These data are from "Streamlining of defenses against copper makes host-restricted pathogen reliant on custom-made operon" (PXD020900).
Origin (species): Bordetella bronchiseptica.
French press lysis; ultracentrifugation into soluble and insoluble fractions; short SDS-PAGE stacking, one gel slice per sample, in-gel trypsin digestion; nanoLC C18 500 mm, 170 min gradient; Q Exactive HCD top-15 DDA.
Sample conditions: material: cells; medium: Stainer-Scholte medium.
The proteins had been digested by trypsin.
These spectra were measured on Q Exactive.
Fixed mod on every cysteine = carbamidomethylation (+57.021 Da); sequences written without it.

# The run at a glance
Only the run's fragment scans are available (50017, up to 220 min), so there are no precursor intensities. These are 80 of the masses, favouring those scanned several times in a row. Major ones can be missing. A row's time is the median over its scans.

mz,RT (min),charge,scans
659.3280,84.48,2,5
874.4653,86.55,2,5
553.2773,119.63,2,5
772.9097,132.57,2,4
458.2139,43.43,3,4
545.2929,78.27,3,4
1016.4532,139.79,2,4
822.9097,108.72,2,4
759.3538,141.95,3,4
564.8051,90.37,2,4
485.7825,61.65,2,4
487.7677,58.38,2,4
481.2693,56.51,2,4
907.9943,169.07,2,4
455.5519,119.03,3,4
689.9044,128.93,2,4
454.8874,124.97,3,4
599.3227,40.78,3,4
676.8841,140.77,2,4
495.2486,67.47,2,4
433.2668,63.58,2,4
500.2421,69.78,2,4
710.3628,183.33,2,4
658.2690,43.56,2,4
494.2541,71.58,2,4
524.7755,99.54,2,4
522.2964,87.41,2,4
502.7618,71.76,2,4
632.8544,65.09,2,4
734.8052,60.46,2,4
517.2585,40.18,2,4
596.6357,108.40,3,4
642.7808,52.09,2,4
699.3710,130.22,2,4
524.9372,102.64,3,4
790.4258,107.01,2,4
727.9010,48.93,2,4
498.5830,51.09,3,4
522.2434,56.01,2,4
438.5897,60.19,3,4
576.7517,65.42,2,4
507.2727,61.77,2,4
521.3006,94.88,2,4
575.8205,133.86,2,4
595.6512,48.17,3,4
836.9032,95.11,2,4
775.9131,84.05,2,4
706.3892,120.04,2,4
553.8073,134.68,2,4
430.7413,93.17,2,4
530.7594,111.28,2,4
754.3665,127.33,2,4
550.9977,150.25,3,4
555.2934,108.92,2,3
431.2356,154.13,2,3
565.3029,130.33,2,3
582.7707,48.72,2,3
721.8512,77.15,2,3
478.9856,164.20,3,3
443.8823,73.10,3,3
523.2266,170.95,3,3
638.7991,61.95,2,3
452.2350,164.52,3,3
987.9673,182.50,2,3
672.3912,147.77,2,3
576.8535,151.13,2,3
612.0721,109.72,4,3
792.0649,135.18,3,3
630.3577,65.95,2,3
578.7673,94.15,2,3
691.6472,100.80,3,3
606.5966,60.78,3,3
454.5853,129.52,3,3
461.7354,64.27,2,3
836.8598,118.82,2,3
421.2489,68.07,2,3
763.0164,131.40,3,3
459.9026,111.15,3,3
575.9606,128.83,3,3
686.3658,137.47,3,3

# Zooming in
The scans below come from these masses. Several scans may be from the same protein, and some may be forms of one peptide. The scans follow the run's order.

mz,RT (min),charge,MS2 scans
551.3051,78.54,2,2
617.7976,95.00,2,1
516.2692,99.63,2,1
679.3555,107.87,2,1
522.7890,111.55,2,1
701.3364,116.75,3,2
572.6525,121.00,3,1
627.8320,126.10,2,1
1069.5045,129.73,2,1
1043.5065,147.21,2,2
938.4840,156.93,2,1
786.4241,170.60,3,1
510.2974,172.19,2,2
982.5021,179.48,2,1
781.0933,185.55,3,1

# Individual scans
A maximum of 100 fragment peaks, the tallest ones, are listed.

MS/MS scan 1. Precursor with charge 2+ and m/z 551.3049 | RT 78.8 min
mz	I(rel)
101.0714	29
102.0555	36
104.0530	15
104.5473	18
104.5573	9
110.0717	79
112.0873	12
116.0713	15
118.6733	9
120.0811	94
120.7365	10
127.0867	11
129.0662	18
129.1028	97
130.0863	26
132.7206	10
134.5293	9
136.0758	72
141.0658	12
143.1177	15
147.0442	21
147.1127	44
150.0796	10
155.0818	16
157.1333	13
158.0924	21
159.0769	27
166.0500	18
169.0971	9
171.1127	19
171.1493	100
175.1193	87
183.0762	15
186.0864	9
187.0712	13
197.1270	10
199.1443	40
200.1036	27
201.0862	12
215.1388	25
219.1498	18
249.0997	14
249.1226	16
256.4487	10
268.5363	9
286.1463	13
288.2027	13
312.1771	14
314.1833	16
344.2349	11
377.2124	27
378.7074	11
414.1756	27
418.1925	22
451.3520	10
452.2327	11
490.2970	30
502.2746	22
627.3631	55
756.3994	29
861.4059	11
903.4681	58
Identified fragments:
171.1493,a2
120.0811,Imm-F
175.1193,y1
110.0717,Imm-H
903.4681,y7
627.3631,y5
199.1443,b2
102.0555,Imm-E
490.2970,y4
756.3994,y6
377.2124,y3
414.1756,int FEH
215.1388,int IT
158.0924,y1-NH3
314.1833,y5²⁺
112.0873,Imm-R-NH3
452.2327,y7²⁺
378.7074,y6²⁺
197.1270,int IT-H2O
Likeliest peptide: VVFEHITTR
Confidence: confident, 99%

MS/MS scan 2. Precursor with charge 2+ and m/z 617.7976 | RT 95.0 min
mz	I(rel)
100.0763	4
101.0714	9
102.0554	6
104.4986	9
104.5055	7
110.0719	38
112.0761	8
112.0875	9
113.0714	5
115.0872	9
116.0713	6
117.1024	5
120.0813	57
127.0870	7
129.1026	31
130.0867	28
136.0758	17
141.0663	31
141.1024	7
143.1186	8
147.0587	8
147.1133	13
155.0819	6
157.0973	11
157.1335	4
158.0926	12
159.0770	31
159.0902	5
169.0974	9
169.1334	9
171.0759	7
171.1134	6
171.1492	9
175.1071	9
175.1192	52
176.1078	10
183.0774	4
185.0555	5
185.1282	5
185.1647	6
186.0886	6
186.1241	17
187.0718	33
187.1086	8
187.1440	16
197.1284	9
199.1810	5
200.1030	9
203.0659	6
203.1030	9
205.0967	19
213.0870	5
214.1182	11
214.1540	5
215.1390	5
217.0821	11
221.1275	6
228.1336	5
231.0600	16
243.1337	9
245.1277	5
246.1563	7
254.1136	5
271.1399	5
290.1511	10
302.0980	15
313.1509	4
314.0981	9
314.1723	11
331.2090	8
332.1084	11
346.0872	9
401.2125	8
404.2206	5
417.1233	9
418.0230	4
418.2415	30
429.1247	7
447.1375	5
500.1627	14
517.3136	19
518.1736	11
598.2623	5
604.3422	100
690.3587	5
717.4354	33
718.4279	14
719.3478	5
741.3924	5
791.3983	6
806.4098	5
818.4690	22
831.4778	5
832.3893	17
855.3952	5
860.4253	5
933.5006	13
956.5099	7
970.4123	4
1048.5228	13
Identified fragments:
604.3422,y6
175.1192,y1
187.0718,b2
159.0770,a2
418.2415,y4
818.4690,y8
517.3136,y5
302.0980,b3
500.1627,b5-H2O
933.5006,y9
1048.5228,y10
158.0926,y1-NH3
518.1736,b5
332.1084,int DDT
346.0872,int DDD
314.0981,int DDT-H2O
417.1233,b4
112.0875,Imm-R-NH3
401.2125,y4-NH3
331.2090,y3
447.1375,int DDDT
Likeliest peptide: ADDDTISVSGVR
Confidence: confident, 99%

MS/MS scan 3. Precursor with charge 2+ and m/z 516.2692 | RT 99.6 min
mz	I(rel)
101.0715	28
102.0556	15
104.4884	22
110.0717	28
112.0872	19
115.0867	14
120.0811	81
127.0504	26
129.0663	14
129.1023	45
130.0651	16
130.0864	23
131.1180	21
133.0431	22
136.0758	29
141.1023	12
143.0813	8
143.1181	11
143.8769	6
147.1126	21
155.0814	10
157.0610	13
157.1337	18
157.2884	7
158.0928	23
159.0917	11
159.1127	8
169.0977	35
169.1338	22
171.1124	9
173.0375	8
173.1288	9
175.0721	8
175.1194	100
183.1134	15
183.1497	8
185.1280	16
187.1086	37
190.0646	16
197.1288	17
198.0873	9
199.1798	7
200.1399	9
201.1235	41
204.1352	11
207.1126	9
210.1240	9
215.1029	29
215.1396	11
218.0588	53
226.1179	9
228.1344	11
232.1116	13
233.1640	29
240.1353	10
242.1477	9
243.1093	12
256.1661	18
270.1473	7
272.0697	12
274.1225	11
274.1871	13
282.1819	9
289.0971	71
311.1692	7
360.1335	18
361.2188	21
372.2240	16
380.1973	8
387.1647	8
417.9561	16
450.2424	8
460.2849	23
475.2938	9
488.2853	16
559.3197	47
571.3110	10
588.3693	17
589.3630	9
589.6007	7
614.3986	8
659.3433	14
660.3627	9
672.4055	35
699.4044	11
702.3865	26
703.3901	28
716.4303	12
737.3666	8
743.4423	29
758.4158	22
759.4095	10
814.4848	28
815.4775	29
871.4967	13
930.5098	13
Identified fragments:
175.1194,y1
289.0971,b3
218.0588,b2
559.3197,y5
672.4055,y6
743.4423,y7
814.4848,y8
158.0928,y1-NH3
133.0431,a1
112.0872,Imm-R-NH3
256.1661,int AAL
360.1335,b4
190.0646,a2
372.2240,y7²⁺
488.2853,y4
102.0556,Imm-E
871.4967,y9
Likeliest peptide: CGAALAALER
Confidence: confident, 99%
Probable second peptide in the scan: VDLNQVSVR, 2+, precursor 515.29. Ions: b2 215.1029, y2 274.1871, y3 361.2188, y4 460.2849, y6 702.3865, y7 815.4775

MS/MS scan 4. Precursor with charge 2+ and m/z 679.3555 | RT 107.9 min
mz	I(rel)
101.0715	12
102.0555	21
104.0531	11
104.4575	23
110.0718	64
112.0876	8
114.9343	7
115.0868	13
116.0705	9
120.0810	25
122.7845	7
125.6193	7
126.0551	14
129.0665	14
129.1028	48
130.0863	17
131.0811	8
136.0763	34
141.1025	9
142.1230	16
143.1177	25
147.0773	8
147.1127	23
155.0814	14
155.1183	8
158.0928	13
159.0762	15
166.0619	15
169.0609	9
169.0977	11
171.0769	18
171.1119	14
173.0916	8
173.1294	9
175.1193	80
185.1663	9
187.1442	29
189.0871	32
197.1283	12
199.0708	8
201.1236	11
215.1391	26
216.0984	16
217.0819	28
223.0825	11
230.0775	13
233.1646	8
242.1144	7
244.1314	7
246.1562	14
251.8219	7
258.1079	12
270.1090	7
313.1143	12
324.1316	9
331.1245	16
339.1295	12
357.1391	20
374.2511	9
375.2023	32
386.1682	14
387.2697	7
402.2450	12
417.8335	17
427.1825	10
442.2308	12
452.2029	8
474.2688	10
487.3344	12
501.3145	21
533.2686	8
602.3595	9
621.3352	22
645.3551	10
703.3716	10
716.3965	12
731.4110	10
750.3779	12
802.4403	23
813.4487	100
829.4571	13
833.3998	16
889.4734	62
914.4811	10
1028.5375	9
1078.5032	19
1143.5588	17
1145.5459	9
Identified fragments:
813.4487,y7
175.1193,y1
187.1442,a2
215.1391,b2
102.0555,Imm-E
1143.5588,y10
331.1245,int TDN
158.0928,y1-NH3
197.1283,b2-H2O
716.3965,y6
313.1143,int TDN-H2O
914.4811,y8
427.1825,b4-NH3
645.3551,y5
1028.5375,y9
112.0876,Imm-R-NH3
387.2697,y3
Likeliest peptide: LTDNTPAEEIVR
Confidence: confident, 99%

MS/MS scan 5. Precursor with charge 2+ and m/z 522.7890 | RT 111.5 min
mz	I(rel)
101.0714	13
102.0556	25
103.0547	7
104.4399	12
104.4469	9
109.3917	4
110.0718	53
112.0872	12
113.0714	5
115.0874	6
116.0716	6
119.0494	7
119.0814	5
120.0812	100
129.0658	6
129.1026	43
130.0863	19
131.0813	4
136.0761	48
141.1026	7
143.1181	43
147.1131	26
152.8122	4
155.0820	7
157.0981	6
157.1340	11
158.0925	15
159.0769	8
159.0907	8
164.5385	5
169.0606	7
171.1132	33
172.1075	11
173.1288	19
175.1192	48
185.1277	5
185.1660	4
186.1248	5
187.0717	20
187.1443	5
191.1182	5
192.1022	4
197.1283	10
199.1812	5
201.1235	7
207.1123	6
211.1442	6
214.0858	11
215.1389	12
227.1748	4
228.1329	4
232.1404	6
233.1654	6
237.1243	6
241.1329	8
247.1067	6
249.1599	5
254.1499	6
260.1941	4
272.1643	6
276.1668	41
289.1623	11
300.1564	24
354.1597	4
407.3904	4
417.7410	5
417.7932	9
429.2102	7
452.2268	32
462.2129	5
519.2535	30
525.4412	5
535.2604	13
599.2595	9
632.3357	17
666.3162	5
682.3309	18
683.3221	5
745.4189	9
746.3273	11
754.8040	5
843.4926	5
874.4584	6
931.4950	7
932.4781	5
Identified fragments:
175.1192,y1
143.1181,a2
276.1668,y2
171.1132,b2
519.2535,y5
102.0556,Imm-E
300.1564,b3
632.3357,y6
158.0925,y1-NH3
112.0872,Imm-R-NH3
745.4189,y7
931.4950,y9
874.4584,y8
272.1643,a3
Likeliest peptide: LGELLGADTR
Confidence: confident, 99%
Probable second peptide in the scan: EGIFM(ox)YGGR, 2+, precursor 523.24. Ions: b2 187.0717, y2 232.1404, y3 289.1623, y4 452.2268, y5 599.2595, y6 746.3273

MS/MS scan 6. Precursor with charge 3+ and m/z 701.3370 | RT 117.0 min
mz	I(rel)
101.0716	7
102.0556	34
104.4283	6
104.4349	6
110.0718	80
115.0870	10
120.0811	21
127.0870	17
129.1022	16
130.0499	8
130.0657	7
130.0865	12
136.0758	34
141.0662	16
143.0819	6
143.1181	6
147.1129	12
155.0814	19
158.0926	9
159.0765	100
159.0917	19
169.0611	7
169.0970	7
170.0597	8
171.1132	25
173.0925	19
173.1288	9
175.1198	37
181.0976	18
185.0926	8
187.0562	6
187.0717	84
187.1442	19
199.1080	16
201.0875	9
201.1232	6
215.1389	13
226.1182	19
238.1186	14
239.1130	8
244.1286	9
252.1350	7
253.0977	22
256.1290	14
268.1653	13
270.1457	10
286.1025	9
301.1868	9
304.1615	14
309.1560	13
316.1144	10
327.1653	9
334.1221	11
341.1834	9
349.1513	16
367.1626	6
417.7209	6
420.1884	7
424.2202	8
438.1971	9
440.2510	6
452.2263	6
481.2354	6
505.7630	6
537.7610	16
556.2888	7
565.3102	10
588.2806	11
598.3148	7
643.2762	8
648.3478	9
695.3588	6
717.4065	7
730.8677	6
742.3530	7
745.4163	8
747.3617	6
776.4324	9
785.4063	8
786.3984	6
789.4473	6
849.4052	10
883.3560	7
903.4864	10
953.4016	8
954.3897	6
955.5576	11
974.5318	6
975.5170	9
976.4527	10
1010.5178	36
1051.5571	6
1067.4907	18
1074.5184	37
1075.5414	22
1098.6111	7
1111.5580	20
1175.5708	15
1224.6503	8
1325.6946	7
Identified fragments:
159.0765,a2
187.0717,b2
110.0718,Imm-H
175.1198,y1
1074.5184,y8
1010.5178,y8-CH4SO
136.0758,Imm-Y
102.0556,Imm-E
226.1182,int TAA-H2O
537.7610,y8²⁺
1175.5708,y9
238.1186,int GPT-H2O
256.1290,int GPT
309.1560,int TPQ-H2O
588.2806,y9²⁺
270.1457,int PTA
316.1144,b3
565.3102,y4
849.4052,y6
327.1653,int TPQ
648.3478,y5-CH4SO
158.0926,y1-NH3
244.1286,int TAA
341.1834,int PTAA
1224.6503,y10-CH4SO
785.4063,y6-CH4SO
556.2888,y9-CH4SO²⁺
169.0611,b2-H2O
1325.6946,y11-CH4SO
252.1350,int PTA-H2O
101.0716,Imm-Q
452.2263,y3
695.3588,y11²⁺
730.8677,y12²⁺
440.2510,int ITPQ
505.7630,y8-CH4SO²⁺
Likeliest peptide: DAEGPTAATITPQHM(ox)LYNR
Confidence: confident, 99%

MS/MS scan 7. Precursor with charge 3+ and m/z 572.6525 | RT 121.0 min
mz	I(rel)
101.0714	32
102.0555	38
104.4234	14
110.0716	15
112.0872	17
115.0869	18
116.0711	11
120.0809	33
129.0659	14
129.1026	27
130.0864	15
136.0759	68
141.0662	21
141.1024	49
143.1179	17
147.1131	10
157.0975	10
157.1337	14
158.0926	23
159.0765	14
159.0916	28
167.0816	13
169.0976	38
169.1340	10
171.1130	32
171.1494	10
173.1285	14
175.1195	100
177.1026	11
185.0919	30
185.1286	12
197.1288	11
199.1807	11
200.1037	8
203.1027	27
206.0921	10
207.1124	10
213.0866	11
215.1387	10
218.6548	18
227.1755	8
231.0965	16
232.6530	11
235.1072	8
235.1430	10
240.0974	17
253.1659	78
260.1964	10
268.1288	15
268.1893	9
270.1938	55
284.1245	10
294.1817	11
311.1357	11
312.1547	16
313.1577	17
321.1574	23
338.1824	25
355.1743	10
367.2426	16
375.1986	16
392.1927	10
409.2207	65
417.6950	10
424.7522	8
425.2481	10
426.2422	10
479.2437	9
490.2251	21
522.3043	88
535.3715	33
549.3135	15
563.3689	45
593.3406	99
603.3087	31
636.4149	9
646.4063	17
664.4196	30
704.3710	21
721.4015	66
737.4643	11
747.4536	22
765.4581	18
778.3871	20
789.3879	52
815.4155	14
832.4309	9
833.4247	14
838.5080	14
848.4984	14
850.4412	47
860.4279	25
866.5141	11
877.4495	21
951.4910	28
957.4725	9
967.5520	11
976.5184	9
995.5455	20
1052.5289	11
Identified fragments:
175.1195,y1
593.3406,y5
522.3043,y4
253.1659,b2-NH3
136.0759,Imm-Y
721.4015,y6
409.2207,y3
270.1938,b2
850.4412,y7
563.3689,b5
102.0555,Imm-E
535.3715,a5
101.0714,Imm-Q
185.0919,int TT-H2O
664.4196,b6
951.4910,y8
203.1027,int TT
338.1824,y2
321.1574,y2-NH3
158.0926,y1-NH3
747.4536,b7-H2O
704.3710,y6-NH3
995.5455,b9
765.4581,b7
646.4063,b6-H2O
112.0872,Imm-R-NH3
367.2426,b3
231.0965,int TE
833.4247,y7-NH3
157.1337,int AL-CO
848.4984,b8-H2O
185.1286,int AL
866.5141,b8
294.1817,int PPV
232.6530,b4²⁺
967.5520,a9
197.1288,int PV
213.0866,int TE-H2O
737.4643,a7
1052.5289,y9
392.1927,y3-NH3
425.2481,b8-NH3²⁺
169.1340,int PV-CO
207.1124,int AY-CO
832.4309,y7-H2O
235.1072,int AY
200.1037,int QA
424.7522,b8-H2O²⁺
Likeliest peptide: LRPPVTTTEQALAYR
Confidence: confident, 99%

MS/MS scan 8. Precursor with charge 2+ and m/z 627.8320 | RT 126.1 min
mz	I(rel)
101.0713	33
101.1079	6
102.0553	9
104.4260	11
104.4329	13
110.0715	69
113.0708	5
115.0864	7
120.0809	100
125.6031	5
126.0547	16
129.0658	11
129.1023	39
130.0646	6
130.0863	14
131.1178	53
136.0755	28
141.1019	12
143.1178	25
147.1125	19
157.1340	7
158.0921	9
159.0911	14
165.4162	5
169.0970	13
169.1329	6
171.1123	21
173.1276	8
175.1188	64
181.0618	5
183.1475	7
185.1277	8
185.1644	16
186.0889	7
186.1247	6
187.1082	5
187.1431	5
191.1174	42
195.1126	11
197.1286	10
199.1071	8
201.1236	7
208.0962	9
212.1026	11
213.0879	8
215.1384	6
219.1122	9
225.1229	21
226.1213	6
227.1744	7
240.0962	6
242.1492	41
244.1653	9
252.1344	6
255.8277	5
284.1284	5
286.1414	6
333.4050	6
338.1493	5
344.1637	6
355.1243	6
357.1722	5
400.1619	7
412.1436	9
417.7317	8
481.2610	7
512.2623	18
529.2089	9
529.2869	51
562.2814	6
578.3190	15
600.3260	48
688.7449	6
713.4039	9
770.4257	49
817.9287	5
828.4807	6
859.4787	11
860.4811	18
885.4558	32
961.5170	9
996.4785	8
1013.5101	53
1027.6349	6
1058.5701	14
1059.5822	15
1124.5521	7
Identified fragments:
175.1188,y1
1013.5101,y9
529.2869,y4
770.4257,y7
600.3260,y5
242.1492,b2
101.0713,Imm-Q
885.4558,y8
225.1229,b2-NH3
512.2623,y4-NH3
159.0911,Imm-W
158.0921,y1-NH3
713.4039,y6
996.4785,y9-NH3
1124.5521,y10-NH3
562.2814,y10-H2O²⁺
286.1414,int DGL
Likeliest peptide: LQQDGLAPAWR
Confidence: confident, 99%

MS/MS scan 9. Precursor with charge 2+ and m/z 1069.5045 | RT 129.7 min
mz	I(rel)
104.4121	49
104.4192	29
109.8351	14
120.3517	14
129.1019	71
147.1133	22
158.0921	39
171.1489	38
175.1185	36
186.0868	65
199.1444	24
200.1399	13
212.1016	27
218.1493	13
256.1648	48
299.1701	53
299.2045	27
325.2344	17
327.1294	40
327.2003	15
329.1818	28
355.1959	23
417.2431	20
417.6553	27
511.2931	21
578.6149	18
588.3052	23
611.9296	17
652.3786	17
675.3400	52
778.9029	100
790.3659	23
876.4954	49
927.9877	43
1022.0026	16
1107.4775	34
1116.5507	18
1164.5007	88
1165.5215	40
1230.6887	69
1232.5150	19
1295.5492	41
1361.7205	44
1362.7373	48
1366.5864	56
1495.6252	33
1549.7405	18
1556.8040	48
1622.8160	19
Identified fragments:
1164.5007,y12
129.1019,y1-H2O
1366.5864,y14
675.3400,y7
256.1648,b3
1295.5492,y13
171.1489,a2
1107.4775,y11
1495.6252,y15
329.1818,y3-NH3
299.2045,a4
199.1444,b2
588.3052,y6
790.3659,y8
147.1133,y1
511.2931,b6-H2O
417.2431,y4
327.2003,b4
218.1493,y2
200.1399,y2-H2O
Likeliest peptide: VVGATTLEAMGSTEDSGNAQAK with an M+1 precursor
Confidence: confident, 99%

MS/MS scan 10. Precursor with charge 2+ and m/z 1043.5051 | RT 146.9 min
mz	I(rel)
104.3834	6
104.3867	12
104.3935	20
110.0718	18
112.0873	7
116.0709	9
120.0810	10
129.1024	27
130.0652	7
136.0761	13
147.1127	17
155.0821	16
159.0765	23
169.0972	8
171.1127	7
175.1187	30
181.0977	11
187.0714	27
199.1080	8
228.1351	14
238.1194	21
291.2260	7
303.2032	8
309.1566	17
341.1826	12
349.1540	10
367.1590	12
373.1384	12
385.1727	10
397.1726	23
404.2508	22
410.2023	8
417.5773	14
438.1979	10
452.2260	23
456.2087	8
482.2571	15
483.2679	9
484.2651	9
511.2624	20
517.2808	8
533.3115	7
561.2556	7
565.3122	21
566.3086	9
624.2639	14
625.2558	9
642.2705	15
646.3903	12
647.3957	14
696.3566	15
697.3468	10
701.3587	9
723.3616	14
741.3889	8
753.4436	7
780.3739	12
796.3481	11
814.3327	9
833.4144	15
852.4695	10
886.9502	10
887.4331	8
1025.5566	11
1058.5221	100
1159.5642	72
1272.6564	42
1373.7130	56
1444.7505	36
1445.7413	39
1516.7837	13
Against scan 6, the neutral mass is about 15.99 Da lighter. Shared peaks include that scan's b2, y1, y3 and y4. Moved by the same mass: that scan's y6 to 833.4144, y8 to 1058.5221, y9 to 1159.5642.
Identified fragments:
1058.5221,y8
1159.5642,y9
1373.7130,y11
1272.6564,y10
1445.7413,y12 isotope
1444.7505,y12
175.1187,y1
187.0714,b2
159.0765,a2
452.2260,y3
565.3122,y4
110.0718,Imm-H
155.0821,int GP
642.2705,b7
696.3566,y5
833.4144,y6
624.2639,b7-H2O
136.0761,Imm-Y
341.1826,int PTAA
373.1384,b4
181.0977,int PT-H2O
796.3481,b9-H2O
385.1727,int EGPT
199.1080,int PT
171.1127,int PT-CO
112.0873,Imm-R-NH3
Likeliest peptide: DAEGPTAATITPQHMLYNR
Confidence: confident, 99%

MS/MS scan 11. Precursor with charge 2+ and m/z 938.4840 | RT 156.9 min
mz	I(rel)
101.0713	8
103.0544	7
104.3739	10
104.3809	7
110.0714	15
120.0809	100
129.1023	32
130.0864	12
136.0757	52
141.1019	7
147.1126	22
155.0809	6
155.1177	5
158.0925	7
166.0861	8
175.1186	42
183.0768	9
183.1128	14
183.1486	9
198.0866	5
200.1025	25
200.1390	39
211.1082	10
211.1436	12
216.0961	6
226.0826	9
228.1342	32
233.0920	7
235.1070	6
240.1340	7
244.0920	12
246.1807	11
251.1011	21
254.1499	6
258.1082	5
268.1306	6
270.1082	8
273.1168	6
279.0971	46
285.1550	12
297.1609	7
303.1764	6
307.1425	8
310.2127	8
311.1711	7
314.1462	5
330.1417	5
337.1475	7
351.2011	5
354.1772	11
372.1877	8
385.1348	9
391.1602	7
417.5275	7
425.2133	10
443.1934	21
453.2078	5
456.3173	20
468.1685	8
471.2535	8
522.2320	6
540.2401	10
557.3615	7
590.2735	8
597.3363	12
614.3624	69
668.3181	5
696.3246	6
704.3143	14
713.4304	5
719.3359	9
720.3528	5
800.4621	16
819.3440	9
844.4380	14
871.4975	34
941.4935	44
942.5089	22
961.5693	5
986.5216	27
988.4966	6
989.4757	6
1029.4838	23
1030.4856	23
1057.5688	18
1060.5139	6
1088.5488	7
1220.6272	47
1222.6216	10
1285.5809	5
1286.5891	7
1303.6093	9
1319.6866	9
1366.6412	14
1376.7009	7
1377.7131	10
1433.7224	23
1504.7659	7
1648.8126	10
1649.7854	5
Identified fragments:
614.3624,y5
136.0757,Imm-Y
1220.6272,y11
175.1186,y1
200.1390,a2
871.4975,y8
228.1342,b2
986.5216,y9
1433.7224,y14
1057.5688,y10
800.4621,y7
285.1550,b3
597.3363,y5-NH3
354.1772,b4-H2O
1377.7131,y13 isotope
425.2133,b5-H2O
540.2401,b7-NH3
1648.8126,y17
211.1082,b2-NH3
1319.6866,y12
310.2127,int VPL
372.1877,b4
101.0713,Imm-Q
1376.7009,y13
1504.7659,y15
158.0925,y1-NH3
216.0961,int GSA
268.1306,b3-NH3
273.1168,int GSAG
303.1764,y2
713.4304,y6
258.1082,int ADA
198.0866,int GSA-H2O
Likeliest peptide: NLGSAGGVYADASVPLTQR
Confidence: confident, 99%

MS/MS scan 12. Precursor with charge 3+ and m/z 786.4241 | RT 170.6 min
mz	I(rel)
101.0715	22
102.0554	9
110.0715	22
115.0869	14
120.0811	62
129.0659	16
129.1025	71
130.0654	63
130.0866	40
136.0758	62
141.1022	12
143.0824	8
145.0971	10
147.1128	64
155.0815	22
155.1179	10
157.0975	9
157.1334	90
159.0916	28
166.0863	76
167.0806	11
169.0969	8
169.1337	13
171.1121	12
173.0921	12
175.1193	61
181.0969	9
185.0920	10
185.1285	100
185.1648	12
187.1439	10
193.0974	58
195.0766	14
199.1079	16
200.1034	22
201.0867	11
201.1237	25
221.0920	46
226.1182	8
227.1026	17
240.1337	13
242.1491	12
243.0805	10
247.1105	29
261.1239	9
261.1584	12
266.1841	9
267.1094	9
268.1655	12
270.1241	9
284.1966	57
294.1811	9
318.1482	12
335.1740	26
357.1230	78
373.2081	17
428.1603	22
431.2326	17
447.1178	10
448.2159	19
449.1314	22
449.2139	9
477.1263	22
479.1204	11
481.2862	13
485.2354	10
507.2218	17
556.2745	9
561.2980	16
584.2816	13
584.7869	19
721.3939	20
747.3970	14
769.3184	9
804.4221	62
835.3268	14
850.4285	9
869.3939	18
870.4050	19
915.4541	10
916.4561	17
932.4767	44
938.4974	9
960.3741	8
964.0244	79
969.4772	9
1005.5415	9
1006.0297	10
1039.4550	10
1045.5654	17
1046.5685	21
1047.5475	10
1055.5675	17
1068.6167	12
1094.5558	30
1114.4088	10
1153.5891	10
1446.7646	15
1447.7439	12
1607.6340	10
Identified fragments:
185.1285,b2
157.1334,a2
964.0244,y17²⁺
136.0758,Imm-Y
175.1193,y1
284.1966,b3
101.0715,Imm-Q
721.3939,y6
431.2326,b4
1446.7646,y13
481.2862,int PNLR
1153.5891,y10
102.0554,Imm-E
294.1811,int PPV
266.1841,b3-H2O
Likeliest peptide: AIVM(ox)PNLRPPVTTTEQALAYR
Confidence: probable, 90%
Probable second peptide in the scan: KDVNPDEAVAAGAAIQGSVLSGER, 3+, precursor 785.40. Ions: y4 448.2159, y5 561.2980, y7 747.3970, y8 804.4221, y9 932.4767, y10 1045.5654

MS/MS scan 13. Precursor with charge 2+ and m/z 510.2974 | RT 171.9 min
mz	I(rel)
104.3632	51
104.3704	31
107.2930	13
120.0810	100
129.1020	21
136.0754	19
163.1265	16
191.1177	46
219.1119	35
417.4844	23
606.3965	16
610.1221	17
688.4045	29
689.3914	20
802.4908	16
Identified fragments:
120.0810,Imm-F
191.1177,a2
219.1119,b2
688.4045,y6
Likeliest peptide: AFLLEIGTR
Confidence: probable, 90%

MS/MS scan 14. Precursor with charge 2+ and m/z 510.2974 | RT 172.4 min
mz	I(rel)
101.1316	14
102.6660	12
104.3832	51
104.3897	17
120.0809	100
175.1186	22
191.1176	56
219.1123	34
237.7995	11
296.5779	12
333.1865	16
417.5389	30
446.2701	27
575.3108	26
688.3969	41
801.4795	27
Identified fragments:
120.0809,Imm-F
191.1176,a2
688.3969,y6
219.1123,b2
446.2701,y4
801.4795,y7
575.3108,y5
175.1186,y1
333.1865,y3
Likeliest peptide: AFLLEIGTR
Confidence: confident, 99%

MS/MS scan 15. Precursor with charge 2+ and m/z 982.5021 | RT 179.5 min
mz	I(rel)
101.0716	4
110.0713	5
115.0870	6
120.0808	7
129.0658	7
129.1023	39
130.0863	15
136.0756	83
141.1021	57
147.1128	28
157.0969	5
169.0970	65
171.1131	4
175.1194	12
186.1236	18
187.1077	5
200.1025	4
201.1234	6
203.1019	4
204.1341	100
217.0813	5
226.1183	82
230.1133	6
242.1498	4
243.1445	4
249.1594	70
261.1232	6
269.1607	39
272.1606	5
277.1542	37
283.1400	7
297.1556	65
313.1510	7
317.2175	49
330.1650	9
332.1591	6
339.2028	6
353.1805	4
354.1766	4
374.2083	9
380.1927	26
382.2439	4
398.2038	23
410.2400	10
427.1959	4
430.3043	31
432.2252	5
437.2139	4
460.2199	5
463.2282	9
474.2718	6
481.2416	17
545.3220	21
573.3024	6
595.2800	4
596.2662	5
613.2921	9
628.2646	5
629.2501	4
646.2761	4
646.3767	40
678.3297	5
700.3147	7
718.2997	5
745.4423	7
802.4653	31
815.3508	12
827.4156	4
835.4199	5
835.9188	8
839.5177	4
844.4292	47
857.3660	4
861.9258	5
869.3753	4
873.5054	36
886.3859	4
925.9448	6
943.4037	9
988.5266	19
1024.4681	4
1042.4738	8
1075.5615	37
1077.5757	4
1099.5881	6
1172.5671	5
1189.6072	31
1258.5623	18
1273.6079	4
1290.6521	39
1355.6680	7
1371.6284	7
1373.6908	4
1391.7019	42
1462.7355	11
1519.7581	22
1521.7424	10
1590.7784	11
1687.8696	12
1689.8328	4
Identified fragments:
204.1341,y2
136.0756,Imm-Y
226.1183,int PAG
249.1594,a2
297.1556,int PAGA
169.0970,int PA
141.1021,int PA-CO
317.2175,y3
844.4292,y18²⁺
1391.7019,y14
646.3767,y6
129.1023,y1-H2O
1290.6521,y13
1075.5615,y11
277.1542,b2
873.5054,y9
802.4653,y8
430.3043,y4
1189.6072,y12
147.1128,y1
398.2038,int PAGAT
1519.7581,y16
545.3220,y5
988.5266,y10
186.1236,y2-H2O
130.0863,y1-NH3
1462.7355,y15
1590.7784,y17
374.2083,b3
330.1650,int TDL
835.9188,y18-NH3²⁺
745.4423,y7
129.0658,int AG
573.3024,b6
332.1591,int YPA
201.1234,int VT
261.1232,int YP
230.1133,int GAT
217.0813,int TD
157.0969,int GV
835.4199,y18-H2O²⁺
1172.5671,y12-NH3
187.1077,y2-NH3
101.0716,int AG-CO
171.1131,int LG
1373.6908,y14-H2O
203.1019,int TT
200.1025,int AGA
Likeliest peptide: LYPAGATTNSDAGVTDLLGK
Confidence: confident, 99%

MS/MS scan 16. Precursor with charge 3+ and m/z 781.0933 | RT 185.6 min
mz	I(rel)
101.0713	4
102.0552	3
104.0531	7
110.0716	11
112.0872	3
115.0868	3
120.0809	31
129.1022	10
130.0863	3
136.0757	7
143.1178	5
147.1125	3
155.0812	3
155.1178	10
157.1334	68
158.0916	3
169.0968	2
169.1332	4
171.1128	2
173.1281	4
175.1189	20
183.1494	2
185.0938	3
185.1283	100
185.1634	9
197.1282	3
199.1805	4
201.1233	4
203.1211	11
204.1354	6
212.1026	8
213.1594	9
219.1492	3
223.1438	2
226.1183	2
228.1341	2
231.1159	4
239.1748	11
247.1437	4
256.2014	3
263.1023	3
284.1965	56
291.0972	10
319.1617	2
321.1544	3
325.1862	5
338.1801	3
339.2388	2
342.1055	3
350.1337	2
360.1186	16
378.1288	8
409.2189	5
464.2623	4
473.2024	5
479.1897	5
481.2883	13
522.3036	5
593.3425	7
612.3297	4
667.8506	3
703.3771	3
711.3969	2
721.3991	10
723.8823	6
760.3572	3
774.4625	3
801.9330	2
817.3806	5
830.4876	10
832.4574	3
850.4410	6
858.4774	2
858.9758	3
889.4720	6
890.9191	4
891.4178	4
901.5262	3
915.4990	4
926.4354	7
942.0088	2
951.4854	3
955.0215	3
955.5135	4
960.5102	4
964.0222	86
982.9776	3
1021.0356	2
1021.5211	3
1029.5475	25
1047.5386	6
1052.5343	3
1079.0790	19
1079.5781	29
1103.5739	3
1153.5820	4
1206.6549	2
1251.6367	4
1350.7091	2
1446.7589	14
Against scan 12, this peptide measures about 15.99 Da lighter. Shared peaks include scan 12's b2, b3, y1, y6, y10, y13 and y17²⁺.
Identified fragments:
185.1283,b2
964.0222,y17²⁺
157.1334,a2
284.1965,b3
1079.5781,y19²⁺ isotope
1029.5475,y18²⁺
175.1189,y1
1079.0790,y19²⁺
1446.7589,y13
481.2883,int PNLR
203.1211,int VM-CO
721.3991,y6
213.1594,int IV
185.1634,int IV-CO
212.1026,int PN
136.0757,Imm-Y
593.3425,y5
104.0531,Imm-M
723.8823,y13²⁺
850.4410,y7
409.2189,y3
325.1862,int PNL
522.3036,y4
955.5135,y17-NH3²⁺
173.1281,int VT-CO
169.1332,int PV-CO
1153.5820,y10
915.4990,y16²⁺
101.0713,Imm-Q
231.1159,int VM
201.1233,int VT
951.4854,y8
256.2014,a3
112.0872,Imm-R-NH3
197.1282,int PV
321.1544,y2-NH3
158.0916,y1-NH3
858.9758,y15²⁺ isotope
338.1801,y2
1052.5343,y9
955.0215,y17-H2O²⁺
102.0552,Imm-E
801.9330,y14²⁺
858.4774,y15²⁺
1021.0356,y18-NH3²⁺
228.1341,int NL
Likeliest peptide: AIVMPNLRPPVTTTEQALAYR
Confidence: confident, 99%

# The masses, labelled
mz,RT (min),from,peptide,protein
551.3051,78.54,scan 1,VVFEHITTR,Dihydroorotase (A0ABR4RA42)
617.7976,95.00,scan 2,ADDDTISVSGVR,Uncharacterized protein (A0A0H3LSD3)
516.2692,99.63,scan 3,CGAALAALER,Dihydroorotase (A0ABR4RA42)
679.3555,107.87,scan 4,LTDNTPAEEIVR,Dihydroorotase (A0ABR4RA42)
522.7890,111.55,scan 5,LGELLGADTR,asparagine synthase (glutamine-hydrolyzing) (A0ABR4RMB0)
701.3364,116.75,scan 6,DAEGPTAATITPQHM(ox)LYNR,Dihydroorotase (A0ABR4RA42)
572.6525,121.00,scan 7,LRPPVTTTEQALAYR,Dihydroorotase (A0ABR4RA42)
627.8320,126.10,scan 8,LQQDGLAPAWR,asparagine synthase (glutamine-hydrolyzing) (A0ABR4RMB0)
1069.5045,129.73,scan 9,VVGATTLEAMGSTEDSGNAQAK with an M+1 precursor,Uncharacterized protein (A0A0H3LSD3)
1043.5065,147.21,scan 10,DAEGPTAATITPQHMLYNR,Dihydroorotase (A0ABR4RA42)
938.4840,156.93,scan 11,NLGSAGGVYADASVPLTQR,Uncharacterized protein (A0A0H3LSD3)
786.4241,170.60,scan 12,AIVM(ox)PNLRPPVTTTEQALAYR,Dihydroorotase (A0ABR4RA42)
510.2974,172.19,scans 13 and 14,AFLLEIGTR,Uncharacterized protein (A0A0H3LSD3)
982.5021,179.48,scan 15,LYPAGATTNSDAGVTDLLGK,Dihydroorotase (A0ABR4RA42)
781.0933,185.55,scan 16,AIVMPNLRPPVTTTEQALAYR,Dihydroorotase (A0ABR4RA42)

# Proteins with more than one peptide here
- Scans 1, 3, 4, 6, 7, 10, 12, 15 and 16: 7 peptides of Dihydroorotase (pyrC_1, A0ABR4RA42). These scans cover residues 41-61, 86-97, 109-138, 180-188 and 196-214 of its 354 residues.
- Scans 2, 9, 11, 13 and 14: 4 peptides of Uncharacterized protein (BB1205, A0A0H3LSD3). These scans cover residues 78-96, 144-165, 374-385 and 425-433 of its 525 residues.
- Scans 5 and 8: 2 peptides of asparagine synthase (glutamine-hydrolyzing) (asnB_1, A0ABR4RMB0). These scans cover residues 88-98 and 435-444 of its 641 residues.